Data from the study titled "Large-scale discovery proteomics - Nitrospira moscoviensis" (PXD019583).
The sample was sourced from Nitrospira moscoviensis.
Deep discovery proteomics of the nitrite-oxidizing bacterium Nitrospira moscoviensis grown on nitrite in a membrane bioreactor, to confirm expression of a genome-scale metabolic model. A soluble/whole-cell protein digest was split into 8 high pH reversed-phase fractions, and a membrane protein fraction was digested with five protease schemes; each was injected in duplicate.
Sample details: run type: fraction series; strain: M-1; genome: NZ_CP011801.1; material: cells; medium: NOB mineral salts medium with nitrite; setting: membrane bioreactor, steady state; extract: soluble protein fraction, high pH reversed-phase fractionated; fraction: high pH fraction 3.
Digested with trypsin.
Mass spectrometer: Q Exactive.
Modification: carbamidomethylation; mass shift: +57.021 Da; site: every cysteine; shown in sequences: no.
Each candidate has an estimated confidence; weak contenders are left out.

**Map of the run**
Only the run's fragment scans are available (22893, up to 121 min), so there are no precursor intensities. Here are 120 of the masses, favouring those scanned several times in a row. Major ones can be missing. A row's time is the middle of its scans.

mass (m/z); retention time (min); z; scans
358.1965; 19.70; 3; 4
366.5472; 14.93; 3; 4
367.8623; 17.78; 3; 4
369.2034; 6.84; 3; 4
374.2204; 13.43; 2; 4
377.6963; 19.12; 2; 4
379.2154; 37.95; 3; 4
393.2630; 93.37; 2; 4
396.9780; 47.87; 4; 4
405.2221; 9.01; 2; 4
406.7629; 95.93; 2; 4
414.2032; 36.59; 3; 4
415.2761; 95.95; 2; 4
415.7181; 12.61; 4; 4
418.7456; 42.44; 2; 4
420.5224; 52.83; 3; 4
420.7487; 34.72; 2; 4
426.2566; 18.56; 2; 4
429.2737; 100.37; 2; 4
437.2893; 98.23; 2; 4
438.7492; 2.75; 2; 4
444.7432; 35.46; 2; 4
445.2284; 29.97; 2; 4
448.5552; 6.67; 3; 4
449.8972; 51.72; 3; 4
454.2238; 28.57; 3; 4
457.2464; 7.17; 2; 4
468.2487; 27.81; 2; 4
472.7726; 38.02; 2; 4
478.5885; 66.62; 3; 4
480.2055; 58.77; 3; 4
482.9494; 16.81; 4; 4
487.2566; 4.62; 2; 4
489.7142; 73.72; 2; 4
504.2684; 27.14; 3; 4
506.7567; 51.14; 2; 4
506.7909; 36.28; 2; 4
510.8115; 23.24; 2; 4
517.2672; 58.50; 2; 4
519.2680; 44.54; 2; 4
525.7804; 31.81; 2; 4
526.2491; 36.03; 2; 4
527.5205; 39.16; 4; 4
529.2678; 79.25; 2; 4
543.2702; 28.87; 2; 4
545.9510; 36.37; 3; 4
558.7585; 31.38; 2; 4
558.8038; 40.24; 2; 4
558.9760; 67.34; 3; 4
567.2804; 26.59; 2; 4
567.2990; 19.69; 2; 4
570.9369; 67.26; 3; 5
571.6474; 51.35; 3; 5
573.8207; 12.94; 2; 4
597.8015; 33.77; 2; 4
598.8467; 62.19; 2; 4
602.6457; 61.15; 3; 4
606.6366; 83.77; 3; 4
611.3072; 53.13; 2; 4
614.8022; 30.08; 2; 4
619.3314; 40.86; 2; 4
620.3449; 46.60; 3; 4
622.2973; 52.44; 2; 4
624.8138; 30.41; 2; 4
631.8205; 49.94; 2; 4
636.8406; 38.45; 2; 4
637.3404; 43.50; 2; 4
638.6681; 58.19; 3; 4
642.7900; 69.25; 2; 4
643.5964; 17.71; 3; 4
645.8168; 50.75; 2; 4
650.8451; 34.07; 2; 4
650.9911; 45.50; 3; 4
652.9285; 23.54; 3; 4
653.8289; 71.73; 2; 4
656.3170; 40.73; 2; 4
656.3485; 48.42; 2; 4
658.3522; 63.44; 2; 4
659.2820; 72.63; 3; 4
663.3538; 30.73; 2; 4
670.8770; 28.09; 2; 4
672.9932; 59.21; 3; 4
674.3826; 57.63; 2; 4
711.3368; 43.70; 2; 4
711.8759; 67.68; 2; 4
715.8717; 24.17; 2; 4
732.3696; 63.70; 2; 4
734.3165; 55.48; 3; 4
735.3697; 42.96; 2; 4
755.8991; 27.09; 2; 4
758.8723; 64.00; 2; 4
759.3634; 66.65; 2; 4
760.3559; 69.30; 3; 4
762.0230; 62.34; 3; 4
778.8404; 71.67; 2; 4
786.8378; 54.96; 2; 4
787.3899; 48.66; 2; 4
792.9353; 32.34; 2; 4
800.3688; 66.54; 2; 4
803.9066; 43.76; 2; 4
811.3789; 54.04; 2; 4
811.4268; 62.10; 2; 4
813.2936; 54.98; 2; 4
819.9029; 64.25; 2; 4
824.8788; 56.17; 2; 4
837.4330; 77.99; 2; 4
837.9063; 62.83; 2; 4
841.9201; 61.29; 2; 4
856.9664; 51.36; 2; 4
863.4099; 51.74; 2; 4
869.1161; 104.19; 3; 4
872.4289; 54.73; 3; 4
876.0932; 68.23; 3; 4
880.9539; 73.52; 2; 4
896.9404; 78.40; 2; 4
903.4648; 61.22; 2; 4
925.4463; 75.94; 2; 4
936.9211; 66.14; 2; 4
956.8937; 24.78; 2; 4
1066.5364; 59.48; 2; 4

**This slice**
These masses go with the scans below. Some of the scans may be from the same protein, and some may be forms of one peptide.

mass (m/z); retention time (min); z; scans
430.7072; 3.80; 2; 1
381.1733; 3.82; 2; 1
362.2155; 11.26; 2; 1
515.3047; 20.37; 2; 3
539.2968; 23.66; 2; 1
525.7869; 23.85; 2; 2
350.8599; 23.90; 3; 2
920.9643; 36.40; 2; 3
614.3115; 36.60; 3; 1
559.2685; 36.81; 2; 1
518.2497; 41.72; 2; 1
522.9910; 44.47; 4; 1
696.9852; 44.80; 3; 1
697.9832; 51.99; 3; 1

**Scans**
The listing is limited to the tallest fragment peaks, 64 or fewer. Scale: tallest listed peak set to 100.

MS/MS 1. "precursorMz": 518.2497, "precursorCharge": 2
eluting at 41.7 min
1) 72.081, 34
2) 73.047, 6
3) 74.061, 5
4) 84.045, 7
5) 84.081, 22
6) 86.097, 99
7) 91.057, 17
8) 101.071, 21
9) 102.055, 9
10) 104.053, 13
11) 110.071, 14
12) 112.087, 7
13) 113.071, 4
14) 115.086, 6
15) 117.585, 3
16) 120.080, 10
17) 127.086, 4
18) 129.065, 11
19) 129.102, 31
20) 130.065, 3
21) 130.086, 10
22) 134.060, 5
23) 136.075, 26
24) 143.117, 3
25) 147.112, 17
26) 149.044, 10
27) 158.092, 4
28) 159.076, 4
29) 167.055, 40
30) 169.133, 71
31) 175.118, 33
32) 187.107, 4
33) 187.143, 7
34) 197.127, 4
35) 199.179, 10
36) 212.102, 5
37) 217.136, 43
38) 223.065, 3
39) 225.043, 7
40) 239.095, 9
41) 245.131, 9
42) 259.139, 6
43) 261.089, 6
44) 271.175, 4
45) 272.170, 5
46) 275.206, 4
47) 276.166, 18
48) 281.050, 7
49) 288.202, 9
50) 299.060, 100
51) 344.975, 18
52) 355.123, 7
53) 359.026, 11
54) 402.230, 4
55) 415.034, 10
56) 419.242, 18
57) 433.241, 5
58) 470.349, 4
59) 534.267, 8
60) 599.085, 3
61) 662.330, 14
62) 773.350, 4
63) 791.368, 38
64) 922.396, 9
Best candidate: LMEQDMLR (99%)
Assignments:
84.045,imm. E-H2O
86.097,imm. L/I
101.071,imm. Q
102.055,imm. E
104.053,imm. M
112.087,imm. R-NH3
158.092,y1-NH3
175.118,y1
217.136,a2
245.131,b2
271.175,y2-NH3
288.202,y2
419.242,y3
534.267,y4
662.330,y5
773.350,y6-H2O
791.368,y6

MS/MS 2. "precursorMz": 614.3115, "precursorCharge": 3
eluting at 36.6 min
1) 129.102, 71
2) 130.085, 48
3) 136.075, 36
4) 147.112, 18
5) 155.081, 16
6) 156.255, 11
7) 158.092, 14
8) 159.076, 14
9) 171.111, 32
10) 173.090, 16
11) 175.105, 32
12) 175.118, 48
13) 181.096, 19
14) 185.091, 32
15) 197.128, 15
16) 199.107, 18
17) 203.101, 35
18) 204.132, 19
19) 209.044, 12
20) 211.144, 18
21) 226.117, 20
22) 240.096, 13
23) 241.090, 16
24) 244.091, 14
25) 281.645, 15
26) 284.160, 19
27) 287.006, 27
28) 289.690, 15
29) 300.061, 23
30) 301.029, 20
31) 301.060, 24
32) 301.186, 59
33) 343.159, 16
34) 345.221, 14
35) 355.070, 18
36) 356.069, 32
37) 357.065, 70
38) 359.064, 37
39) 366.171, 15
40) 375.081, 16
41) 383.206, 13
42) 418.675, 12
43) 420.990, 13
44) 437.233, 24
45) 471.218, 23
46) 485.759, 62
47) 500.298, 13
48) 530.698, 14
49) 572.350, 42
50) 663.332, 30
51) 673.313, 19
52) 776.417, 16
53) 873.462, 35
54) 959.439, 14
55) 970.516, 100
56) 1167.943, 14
Best candidate: TTVDQQPTPPLSSTSPGK (99%)
Assignments:
129.102,y1-H2O
130.085,y1-NH3
147.112,y1
175.105,a2
185.091,b2-H2O
203.101,b2
204.132,y2
284.160,b3-H2O
301.186,y3
343.159,VDQ internal
437.233,y9²⁺
471.218,VDQQ internal
485.759,y10²⁺
663.332,y7
673.313,b6
776.417,y8
873.462,y9
970.516,y10

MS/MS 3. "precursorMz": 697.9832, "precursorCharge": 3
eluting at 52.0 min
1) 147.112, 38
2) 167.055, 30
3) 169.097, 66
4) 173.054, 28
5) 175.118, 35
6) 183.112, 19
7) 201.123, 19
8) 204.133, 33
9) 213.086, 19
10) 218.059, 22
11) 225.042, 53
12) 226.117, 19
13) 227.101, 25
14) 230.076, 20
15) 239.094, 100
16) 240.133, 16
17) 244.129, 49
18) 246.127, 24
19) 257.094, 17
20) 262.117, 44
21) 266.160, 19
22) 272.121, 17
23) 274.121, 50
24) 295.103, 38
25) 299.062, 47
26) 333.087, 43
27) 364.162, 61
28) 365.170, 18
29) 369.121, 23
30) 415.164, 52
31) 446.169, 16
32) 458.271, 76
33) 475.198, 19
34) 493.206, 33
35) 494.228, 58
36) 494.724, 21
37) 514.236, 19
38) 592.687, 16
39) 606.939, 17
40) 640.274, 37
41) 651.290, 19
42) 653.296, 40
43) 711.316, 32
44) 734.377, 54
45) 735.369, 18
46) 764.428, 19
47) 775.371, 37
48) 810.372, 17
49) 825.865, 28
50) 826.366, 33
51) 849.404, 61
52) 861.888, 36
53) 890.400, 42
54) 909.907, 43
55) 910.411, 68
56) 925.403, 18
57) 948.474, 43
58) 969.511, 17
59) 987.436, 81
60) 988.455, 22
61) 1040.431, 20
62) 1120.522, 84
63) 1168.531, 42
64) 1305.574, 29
Best candidate: N(deam)GVPAMDVHKDDVAFECGK via the M+2 peak (90%)
Assignments:
147.112,y1
173.054,b2
204.133,y2
244.129,a3
272.121,b3
364.162,y3
415.164,PAMD internal
475.198,y4-H2O
493.206,y4
606.939,y16³⁺
640.274,y5
651.290,PAMDVH internal
653.296,y11²⁺
711.316,y6
810.372,y7
825.865,y14²⁺
826.366,y14²⁺ iso1
909.907,y16²⁺
910.411,y16²⁺ iso1
925.403,y8
1040.431,y9
1168.531,y10
1305.574,y11

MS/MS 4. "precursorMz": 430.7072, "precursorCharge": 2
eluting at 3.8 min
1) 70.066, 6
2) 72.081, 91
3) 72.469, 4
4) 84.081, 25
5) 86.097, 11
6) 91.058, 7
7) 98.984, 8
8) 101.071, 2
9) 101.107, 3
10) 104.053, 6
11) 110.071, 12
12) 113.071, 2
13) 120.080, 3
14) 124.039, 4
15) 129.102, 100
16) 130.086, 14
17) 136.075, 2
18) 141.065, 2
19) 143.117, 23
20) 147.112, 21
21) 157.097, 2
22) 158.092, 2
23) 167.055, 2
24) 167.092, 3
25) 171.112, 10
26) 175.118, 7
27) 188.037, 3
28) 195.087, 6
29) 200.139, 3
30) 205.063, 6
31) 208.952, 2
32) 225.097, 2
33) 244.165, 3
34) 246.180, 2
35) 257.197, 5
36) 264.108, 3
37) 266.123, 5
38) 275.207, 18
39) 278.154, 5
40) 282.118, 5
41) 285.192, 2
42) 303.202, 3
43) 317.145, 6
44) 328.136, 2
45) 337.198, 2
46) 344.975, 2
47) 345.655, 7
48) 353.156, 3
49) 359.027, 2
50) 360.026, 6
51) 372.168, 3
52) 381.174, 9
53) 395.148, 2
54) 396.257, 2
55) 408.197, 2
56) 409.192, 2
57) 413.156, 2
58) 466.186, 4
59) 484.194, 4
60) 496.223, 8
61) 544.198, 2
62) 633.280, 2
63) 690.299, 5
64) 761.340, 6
Best candidate: VAGHSMMK (99%)
Assignments:
72.081,imm. V
84.081,imm. K-NH3
101.107,imm. K
104.053,imm. M
110.071,imm. H
129.102,y1-H2O
130.086,y1-NH3
143.117,a2
147.112,y1
167.092,GH-CO internal
171.112,b2
195.087,GH internal
200.139,a3
225.097,HS internal
264.108,GHS-H2O internal
266.123,AGH internal
278.154,y2
282.118,GHS internal
317.145,y5²⁺
345.655,y6²⁺
353.156,AGHS internal
372.168,y7-H2O²⁺
381.174,y7²⁺
409.192,y3
413.156,GHSM internal
496.223,y4
633.280,y5
690.299,y6
761.340,y7

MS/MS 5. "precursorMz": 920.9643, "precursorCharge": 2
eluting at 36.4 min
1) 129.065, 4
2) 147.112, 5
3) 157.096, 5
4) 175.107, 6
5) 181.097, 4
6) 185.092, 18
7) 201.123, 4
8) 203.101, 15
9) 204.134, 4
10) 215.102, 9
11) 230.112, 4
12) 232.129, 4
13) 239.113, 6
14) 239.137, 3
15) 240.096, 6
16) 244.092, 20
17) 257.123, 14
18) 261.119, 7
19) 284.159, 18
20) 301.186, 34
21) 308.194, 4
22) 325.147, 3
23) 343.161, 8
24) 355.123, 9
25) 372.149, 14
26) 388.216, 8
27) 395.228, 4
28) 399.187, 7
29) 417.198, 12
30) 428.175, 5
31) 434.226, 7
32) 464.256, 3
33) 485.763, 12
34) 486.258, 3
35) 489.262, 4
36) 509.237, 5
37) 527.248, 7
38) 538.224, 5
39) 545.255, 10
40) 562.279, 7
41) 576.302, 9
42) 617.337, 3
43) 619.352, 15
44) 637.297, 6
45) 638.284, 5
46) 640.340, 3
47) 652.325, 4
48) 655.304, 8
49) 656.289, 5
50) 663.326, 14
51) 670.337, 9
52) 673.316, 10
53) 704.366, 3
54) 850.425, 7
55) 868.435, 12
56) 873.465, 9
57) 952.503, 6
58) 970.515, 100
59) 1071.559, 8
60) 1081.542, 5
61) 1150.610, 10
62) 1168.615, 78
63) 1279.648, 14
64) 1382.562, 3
The same neutral mass as scan 2, in a different charge state and at about the same time. Shared peaks include that scan's b6, y1, y2, y3, y7, y9, y10 and y10²⁺.
Best candidate: TTVDQQPTPPLSSTSPGK (99%)
Assignments:
147.112,y1
175.107,a2
185.092,b2-H2O
201.123,TV internal
203.101,b2
204.134,y2
215.102,VD internal
244.092,DQ internal
257.123,QQ internal
284.159,b3-H2O
301.186,y3
308.194,PPL internal
343.161,VDQ internal
372.149,DQQ internal
388.216,y4
395.228,PPLS internal
399.187,b4-H2O
417.198,b4
485.763,y10²⁺
489.262,y5
527.248,b5-H2O
545.255,b5
576.302,y6
655.304,b6-H2O
656.289,b6-NH3
663.326,y7
673.316,b6
704.366,y14-NH3²⁺
873.465,y9
952.503,y10-H2O
970.515,y10
1071.559,y11
1150.610,y12-H2O
1168.615,y12
1279.648,y13-NH3

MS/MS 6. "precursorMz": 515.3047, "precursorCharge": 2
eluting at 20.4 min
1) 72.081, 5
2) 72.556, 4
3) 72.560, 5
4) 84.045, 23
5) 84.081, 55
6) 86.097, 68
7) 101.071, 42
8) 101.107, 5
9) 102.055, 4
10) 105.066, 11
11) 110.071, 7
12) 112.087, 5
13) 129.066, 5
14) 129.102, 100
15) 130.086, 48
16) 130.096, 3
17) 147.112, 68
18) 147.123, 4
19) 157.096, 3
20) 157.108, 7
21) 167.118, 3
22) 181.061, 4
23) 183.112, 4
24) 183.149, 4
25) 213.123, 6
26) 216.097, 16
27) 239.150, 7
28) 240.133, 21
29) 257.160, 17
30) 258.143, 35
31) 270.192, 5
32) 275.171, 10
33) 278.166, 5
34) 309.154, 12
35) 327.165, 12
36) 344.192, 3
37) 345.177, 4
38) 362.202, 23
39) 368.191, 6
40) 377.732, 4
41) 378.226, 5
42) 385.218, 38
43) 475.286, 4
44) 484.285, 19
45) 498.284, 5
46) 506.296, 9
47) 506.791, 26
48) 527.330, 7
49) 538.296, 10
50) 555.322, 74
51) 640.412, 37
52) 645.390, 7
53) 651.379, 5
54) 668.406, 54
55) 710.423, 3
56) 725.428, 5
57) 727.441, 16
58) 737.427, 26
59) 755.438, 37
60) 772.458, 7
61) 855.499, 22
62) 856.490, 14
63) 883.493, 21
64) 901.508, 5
Best candidate: RLDVALSQK (99%)
Assignments:
72.081,imm. V
84.045,imm. Q-NH3
84.081,imm. K-NH3
86.097,imm. L/I
101.071,imm. Q
101.107,imm. K
112.087,imm. R-NH3
129.102,y1-H2O
130.086,y1-NH3
147.112,y1
216.097,SQ internal
257.160,y2-H2O
258.143,y2-NH3
270.192,b2
275.171,y2
278.166,b5²⁺
344.192,y3-H2O
345.177,y3-NH3
362.202,y3
368.191,b3-NH3
378.226,b7²⁺
385.218,b3
475.286,y4
484.285,b4
506.296,p-H2O²⁺
506.791,p-NH3²⁺
527.330,a5
538.296,b5-NH3
555.322,b5
640.412,a6
645.390,y6
651.379,b6-NH3
668.406,b6
727.441,a7
737.427,b7-H2O
755.438,b7
855.499,a8
883.493,b8

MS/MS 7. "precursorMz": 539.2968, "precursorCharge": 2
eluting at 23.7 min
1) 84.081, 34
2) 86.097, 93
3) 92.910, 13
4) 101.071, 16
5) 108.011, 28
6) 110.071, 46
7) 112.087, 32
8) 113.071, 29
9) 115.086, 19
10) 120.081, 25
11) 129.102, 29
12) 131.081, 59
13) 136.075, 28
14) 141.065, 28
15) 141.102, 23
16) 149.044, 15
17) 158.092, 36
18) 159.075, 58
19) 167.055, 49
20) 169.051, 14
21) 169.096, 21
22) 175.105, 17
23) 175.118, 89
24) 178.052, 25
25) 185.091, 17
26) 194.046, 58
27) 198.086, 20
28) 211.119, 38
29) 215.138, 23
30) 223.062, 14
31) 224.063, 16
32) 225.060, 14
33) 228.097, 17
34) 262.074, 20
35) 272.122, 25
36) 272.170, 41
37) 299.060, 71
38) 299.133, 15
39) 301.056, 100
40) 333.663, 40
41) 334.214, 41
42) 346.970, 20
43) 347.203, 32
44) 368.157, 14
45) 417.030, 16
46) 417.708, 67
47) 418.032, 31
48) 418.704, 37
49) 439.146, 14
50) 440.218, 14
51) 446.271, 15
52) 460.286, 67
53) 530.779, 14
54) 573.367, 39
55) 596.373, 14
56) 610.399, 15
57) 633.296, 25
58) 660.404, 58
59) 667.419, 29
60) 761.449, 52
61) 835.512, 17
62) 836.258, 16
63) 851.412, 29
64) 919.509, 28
Best candidate: ASGTTSIIATR (99%)
Assignments:
86.097,imm. L/I
112.087,imm. R-NH3
131.081,a2
141.065,b2-H2O
158.092,y1-NH3
159.075,b2
175.118,y1
198.086,b3-H2O
299.133,b4-H2O
347.203,y3
460.286,y4
530.779,p-NH3²⁺
573.367,y5
660.404,y6
761.449,y7
919.509,y9

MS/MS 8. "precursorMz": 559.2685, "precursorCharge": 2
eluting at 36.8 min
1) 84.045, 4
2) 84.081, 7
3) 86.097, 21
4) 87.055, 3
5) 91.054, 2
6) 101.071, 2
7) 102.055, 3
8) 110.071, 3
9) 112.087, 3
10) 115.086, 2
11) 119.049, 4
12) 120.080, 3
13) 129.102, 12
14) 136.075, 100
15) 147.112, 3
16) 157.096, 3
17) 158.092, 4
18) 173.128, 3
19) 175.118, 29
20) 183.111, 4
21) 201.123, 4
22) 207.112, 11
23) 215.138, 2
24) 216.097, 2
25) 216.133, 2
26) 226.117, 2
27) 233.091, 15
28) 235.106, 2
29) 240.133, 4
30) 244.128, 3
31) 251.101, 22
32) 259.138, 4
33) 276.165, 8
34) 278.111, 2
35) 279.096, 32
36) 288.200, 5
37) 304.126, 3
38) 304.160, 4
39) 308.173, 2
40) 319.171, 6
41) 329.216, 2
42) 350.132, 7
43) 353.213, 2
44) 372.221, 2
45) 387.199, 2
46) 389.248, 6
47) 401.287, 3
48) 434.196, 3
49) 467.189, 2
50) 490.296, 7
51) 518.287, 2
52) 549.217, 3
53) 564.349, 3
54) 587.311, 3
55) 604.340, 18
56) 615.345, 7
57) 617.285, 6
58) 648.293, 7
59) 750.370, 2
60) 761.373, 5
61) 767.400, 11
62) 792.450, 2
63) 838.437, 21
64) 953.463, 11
Best candidate: YDAYNTLTR via the M+1 peak (99%)
Assignments:
86.097,imm. L/I
87.055,imm. N
112.087,imm. R-NH3
136.075,imm. Y
158.092,y1-NH3
175.118,y1
207.112,AY-CO internal
215.138,TL internal
216.097,NT internal
235.106,AY internal
251.101,a2
259.138,y2-NH3
276.165,y2
278.111,YN internal
279.096,b2
350.132,b3
372.221,y3-NH3
389.248,y3
490.296,y4
587.311,y5-NH3
604.340,y5
750.370,y6-NH3
767.400,y6
838.437,y7
953.463,y8

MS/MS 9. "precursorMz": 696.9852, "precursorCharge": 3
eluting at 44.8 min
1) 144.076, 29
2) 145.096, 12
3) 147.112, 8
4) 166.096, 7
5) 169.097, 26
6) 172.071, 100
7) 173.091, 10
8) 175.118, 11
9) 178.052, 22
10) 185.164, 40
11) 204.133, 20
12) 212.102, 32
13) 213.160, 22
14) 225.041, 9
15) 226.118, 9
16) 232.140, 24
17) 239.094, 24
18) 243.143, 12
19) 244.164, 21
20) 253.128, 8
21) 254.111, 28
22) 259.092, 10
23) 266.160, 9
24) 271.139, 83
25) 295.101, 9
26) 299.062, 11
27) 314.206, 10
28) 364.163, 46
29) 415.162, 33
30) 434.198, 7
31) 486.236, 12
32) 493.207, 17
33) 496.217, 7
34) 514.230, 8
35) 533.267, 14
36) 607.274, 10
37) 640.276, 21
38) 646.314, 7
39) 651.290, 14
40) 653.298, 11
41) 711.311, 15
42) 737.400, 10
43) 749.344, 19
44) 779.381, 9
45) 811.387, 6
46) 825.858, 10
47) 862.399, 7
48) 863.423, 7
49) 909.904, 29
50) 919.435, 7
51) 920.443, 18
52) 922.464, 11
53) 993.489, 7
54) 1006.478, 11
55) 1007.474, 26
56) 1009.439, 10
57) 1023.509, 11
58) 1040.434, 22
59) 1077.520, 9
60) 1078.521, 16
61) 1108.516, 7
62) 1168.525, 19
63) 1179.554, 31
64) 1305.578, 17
Best candidate: NGVPAMDVHKDDVAFECGK (99%)
Assignments:
144.076,a2
147.112,y1
169.097,PA internal
172.071,b2
204.133,y2
243.143,a3
253.128,b3-H2O
254.111,b3-NH3
266.160,HK internal
271.139,b3
364.163,y3
415.162,PAMD internal
493.207,y4
496.217,HKDD internal
514.230,PAMDV internal
640.276,y5
651.290,PAMDVH internal
653.298,y11²⁺
711.311,y6
825.858,y14²⁺
909.904,y16²⁺
1040.434,y9
1168.525,y10
1305.578,y11
Another precursor seems to contribute: LVTASGITDVSDGR/2 at m/z 695.86, with y1 175.118, b2 213.160, y2 232.140, b3 314.206, y4 434.198, y5 533.267, y7 749.344, y10 1006.478

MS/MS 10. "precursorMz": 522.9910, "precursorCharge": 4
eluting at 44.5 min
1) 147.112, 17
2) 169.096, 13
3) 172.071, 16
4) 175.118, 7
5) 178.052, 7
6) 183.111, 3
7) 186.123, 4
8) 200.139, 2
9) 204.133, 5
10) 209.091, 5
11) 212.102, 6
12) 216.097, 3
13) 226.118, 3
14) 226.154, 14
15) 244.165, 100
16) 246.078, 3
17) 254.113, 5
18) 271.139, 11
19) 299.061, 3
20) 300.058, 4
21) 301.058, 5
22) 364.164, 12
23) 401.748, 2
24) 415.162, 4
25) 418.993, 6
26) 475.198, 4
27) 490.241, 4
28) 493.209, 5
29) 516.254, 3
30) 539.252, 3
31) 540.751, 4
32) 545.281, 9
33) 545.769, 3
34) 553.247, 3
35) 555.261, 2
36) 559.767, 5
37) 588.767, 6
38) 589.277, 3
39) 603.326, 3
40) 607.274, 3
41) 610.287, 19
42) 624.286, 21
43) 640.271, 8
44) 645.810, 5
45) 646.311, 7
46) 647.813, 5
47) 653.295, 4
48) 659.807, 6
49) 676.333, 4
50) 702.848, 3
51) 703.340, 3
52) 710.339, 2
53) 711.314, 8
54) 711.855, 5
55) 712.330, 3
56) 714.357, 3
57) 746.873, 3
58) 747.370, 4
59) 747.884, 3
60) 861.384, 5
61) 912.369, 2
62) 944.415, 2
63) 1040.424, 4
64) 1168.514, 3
The same neutral mass as scan 9, in a different charge state and at about the same time. The peaks in common include that scan's y2, y3, y4, y5, y6, y9, y10 and y11²⁺.
Best candidate: NGVPAMDVHKDDVAFECGK (99%)
Assignments:
147.112,y1
172.071,b2
186.123,y2-H2O
204.133,y2
254.113,b3-NH3
271.139,b3
364.164,y3
415.162,PAMD internal
475.198,y4-H2O
493.209,y4
516.254,b10-H2O²⁺
553.247,b6-NH3
640.271,y5
653.295,y11²⁺
711.314,y6
861.384,y15²⁺
1040.424,y9
1168.514,y10

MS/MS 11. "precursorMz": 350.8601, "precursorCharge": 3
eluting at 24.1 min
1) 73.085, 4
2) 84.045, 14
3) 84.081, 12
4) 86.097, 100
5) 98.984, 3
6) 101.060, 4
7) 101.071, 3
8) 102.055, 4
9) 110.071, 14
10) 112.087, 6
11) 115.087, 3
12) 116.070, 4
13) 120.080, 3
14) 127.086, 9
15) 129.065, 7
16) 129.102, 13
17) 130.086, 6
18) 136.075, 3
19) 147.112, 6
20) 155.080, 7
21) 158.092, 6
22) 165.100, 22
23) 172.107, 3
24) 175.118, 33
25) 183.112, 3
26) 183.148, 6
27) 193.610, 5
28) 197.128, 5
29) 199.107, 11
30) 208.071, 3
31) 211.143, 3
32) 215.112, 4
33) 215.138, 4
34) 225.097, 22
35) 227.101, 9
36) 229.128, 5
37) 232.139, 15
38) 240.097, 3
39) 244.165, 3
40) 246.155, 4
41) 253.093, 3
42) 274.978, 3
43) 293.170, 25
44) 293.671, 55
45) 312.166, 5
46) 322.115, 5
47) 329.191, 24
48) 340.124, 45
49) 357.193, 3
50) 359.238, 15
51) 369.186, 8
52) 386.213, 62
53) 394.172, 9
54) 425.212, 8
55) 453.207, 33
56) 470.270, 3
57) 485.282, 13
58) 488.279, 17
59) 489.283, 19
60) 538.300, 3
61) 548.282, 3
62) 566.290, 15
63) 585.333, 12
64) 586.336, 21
Best candidate: SHDLLVGPGR (99%)
Assignments:
86.097,imm. L/I
110.071,imm. H
112.087,imm. R-NH3
127.086,GP-CO internal
155.080,GP internal
158.092,y1-NH3
165.100,y3²⁺
175.118,y1
193.610,y4²⁺
215.112,y2-NH3
225.097,b2
232.139,y2
253.093,HD internal
312.166,y3-NH3
322.115,b3-H2O
329.191,y3
340.124,b3
369.186,y4-NH3
386.213,y4
425.212,a4
453.207,b4
485.282,y5
538.300,a5
548.282,b5-H2O
566.290,b5

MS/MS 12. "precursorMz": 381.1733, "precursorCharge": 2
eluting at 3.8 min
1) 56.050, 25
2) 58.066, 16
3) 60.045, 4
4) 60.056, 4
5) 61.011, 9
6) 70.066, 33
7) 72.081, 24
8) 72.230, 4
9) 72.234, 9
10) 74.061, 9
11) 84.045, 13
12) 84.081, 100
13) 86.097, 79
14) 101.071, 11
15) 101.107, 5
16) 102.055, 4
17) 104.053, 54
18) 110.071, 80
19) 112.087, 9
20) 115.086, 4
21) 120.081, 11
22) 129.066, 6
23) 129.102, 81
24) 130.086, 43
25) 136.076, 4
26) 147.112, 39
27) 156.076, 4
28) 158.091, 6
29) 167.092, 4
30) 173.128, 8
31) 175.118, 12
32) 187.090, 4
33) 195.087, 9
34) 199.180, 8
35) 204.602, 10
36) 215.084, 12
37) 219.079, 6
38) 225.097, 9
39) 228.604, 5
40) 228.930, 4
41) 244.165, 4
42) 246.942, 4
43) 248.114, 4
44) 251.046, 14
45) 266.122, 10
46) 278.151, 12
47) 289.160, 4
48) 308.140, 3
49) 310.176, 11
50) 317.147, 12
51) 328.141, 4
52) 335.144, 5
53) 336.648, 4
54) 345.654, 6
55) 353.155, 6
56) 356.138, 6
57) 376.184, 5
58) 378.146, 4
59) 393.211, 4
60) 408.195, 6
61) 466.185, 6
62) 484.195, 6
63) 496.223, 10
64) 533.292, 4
Relative to scan 4, this peptide measures about 99.07 Da lighter. Recurring here: that scan's y1, y2, y4, y5²⁺ and y6²⁺.
Best candidate: AGHSMMK (99%)
Assignments:
60.045,imm. S
84.081,imm. K-NH3
101.071,a2
101.107,imm. K
104.053,imm. M
110.071,imm. H
129.066,b2
129.102,y1-H2O
130.086,y1-NH3
147.112,y1
248.114,b3-H2O
266.122,b3
278.151,y2
308.140,y5-H2O²⁺
317.147,y5²⁺
335.144,b4-H2O
336.648,y6-H2O²⁺
345.654,y6²⁺
353.155,b4
356.138,HSM internal
466.185,b5-H2O
484.195,b5
496.223,y4

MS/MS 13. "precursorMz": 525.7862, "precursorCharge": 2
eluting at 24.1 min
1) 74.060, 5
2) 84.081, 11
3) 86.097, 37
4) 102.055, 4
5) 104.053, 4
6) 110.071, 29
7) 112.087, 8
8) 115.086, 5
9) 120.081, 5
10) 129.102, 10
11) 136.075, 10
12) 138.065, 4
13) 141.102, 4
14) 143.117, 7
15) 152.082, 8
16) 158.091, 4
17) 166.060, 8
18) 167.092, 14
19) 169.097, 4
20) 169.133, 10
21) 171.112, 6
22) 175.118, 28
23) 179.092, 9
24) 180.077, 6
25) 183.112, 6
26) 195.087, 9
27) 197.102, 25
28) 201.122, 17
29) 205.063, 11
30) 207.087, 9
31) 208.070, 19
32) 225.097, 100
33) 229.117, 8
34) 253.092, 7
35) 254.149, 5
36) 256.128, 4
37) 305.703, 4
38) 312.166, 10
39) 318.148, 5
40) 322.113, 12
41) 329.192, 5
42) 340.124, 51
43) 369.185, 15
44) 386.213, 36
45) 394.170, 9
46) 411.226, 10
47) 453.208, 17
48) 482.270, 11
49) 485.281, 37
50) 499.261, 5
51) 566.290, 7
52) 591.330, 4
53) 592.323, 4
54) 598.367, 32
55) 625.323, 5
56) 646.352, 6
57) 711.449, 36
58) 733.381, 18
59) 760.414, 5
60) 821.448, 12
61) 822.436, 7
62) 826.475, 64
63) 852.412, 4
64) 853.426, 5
Same neutral mass as scan 11, at another charge and at about the same time. Recurring here: scan 11's b2, b3, b4, b5, y1, y3, y4 and y5.
Best candidate: SHDLLVGPGR (99%)
Assignments:
86.097,imm. L/I
110.071,imm. H
112.087,imm. R-NH3
158.091,y1-NH3
175.118,y1
197.102,a2
201.122,DL-CO internal
207.087,b2-H2O
225.097,b2
229.117,DL internal
253.092,HD internal
254.149,VGP internal
312.166,y3-NH3
322.113,b3-H2O
329.192,y3
340.124,b3
369.185,y4-NH3
386.213,y4
453.208,b4
482.270,y9²⁺
485.281,y5
566.290,b5
598.367,y6
711.449,y7
826.475,y8

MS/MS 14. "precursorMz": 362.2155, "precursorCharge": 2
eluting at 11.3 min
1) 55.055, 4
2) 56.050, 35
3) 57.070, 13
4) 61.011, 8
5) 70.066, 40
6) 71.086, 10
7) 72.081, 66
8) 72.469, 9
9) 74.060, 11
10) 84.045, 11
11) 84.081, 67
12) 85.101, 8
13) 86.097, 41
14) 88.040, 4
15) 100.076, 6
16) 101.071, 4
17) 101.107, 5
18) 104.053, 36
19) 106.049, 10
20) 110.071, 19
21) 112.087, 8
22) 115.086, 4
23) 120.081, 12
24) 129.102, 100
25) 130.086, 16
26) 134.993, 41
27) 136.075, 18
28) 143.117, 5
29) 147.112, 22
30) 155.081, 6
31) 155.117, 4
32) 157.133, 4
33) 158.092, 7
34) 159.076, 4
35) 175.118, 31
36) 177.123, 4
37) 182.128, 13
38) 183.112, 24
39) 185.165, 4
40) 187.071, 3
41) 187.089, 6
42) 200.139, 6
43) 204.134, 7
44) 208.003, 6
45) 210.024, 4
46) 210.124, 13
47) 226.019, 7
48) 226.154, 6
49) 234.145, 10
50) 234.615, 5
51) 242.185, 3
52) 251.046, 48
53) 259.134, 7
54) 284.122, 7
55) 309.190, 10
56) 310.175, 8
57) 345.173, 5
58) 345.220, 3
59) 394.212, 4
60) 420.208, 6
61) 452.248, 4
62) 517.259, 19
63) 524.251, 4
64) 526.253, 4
Best candidate: no confident match

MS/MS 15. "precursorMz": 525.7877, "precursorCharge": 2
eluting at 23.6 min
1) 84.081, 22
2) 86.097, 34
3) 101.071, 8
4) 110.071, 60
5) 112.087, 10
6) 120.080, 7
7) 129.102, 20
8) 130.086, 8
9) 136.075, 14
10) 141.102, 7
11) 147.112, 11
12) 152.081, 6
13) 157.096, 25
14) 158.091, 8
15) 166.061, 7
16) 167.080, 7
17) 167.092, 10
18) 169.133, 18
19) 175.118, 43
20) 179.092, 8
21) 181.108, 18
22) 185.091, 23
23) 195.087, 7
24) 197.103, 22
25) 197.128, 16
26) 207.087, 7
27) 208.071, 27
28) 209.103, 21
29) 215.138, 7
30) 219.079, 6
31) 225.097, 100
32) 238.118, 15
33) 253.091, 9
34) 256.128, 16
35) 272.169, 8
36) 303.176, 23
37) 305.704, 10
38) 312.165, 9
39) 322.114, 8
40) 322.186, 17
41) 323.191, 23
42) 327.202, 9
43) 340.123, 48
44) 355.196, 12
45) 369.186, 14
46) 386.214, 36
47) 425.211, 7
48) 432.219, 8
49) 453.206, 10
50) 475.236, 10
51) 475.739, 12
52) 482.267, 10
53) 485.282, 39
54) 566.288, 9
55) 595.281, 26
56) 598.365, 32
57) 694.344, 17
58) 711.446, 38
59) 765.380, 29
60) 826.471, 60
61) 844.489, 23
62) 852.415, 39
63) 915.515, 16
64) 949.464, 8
The same neutral mass as scan 11, in a different charge state and at about the same time. The peaks in common include that scan's b2, b3, b4, b5, y1, y4 and y5.
Best candidate: SHDLLVGPGR (99%)
Assignments:
86.097,imm. L/I
110.071,imm. H
112.087,imm. R-NH3
129.102,VG-CO internal
157.096,VG internal
158.091,y1-NH3
175.118,y1
197.103,a2
207.087,b2-H2O
225.097,b2
253.091,HD internal
312.165,y3-NH3
322.114,b3-H2O
340.123,b3
369.186,y4-NH3
386.214,y4
425.211,a4
453.206,b4
482.267,y9²⁺
485.282,y5
566.288,b5
598.365,y6
711.446,y7
826.471,y8

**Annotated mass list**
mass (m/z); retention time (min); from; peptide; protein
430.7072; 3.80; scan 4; VAGHSMMK; ilvD
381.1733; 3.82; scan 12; AGHSMMK; ilvD
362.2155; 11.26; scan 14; no label; -
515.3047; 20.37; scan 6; RLDVALSQK; ilvD
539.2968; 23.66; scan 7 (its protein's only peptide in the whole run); ASGTTSIIATR; DUF5666 domain-containing protein (A0A0K2G9C1) (rests on one peptide)
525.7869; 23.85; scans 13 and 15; SHDLLVGPGR; ilvD
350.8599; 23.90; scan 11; SHDLLVGPGR; ilvD
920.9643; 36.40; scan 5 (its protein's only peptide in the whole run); TTVDQQPTPPLSSTSPGK; histidine kinase (A0A0K2GAB1) (rests on one peptide)
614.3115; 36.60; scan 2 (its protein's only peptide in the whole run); TTVDQQPTPPLSSTSPGK; histidine kinase (A0A0K2GAB1) (rests on one peptide)
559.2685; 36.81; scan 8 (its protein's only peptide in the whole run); YDAYNTLTR via the M+1 peak; histidine kinase (A0A0K2GAB1) (rests on one peptide)
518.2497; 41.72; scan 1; LMEQDMLR; Putative transmembrane signal transduction receptor and sigma-54 dependent response regulator (A0A0K2G9E2)
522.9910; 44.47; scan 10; NGVPAMDVHKDDVAFECGK; ilvD
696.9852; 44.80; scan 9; NGVPAMDVHKDDVAFECGK; ilvD
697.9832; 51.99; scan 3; N(deam)GVPAMDVHKDDVAFECGK via the M+2 peak; ilvD

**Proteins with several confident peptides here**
- Scans 2, 5 and 8: 2 peptides of histidine kinase (NITMOv2_1387, A0A0K2GAB1). These scans cover residues 300-308 and 710-727 of its 747 residues.
- Scans 3, 4, 6, 9, 10, 11, 12, 13 and 15: 5 peptides of Dihydroxy-acid dehydratase (ilvD, A0A0K2GGT9). These scans cover residues 9-18, 221-239, 396-403 and 511-519 of its 557 residues.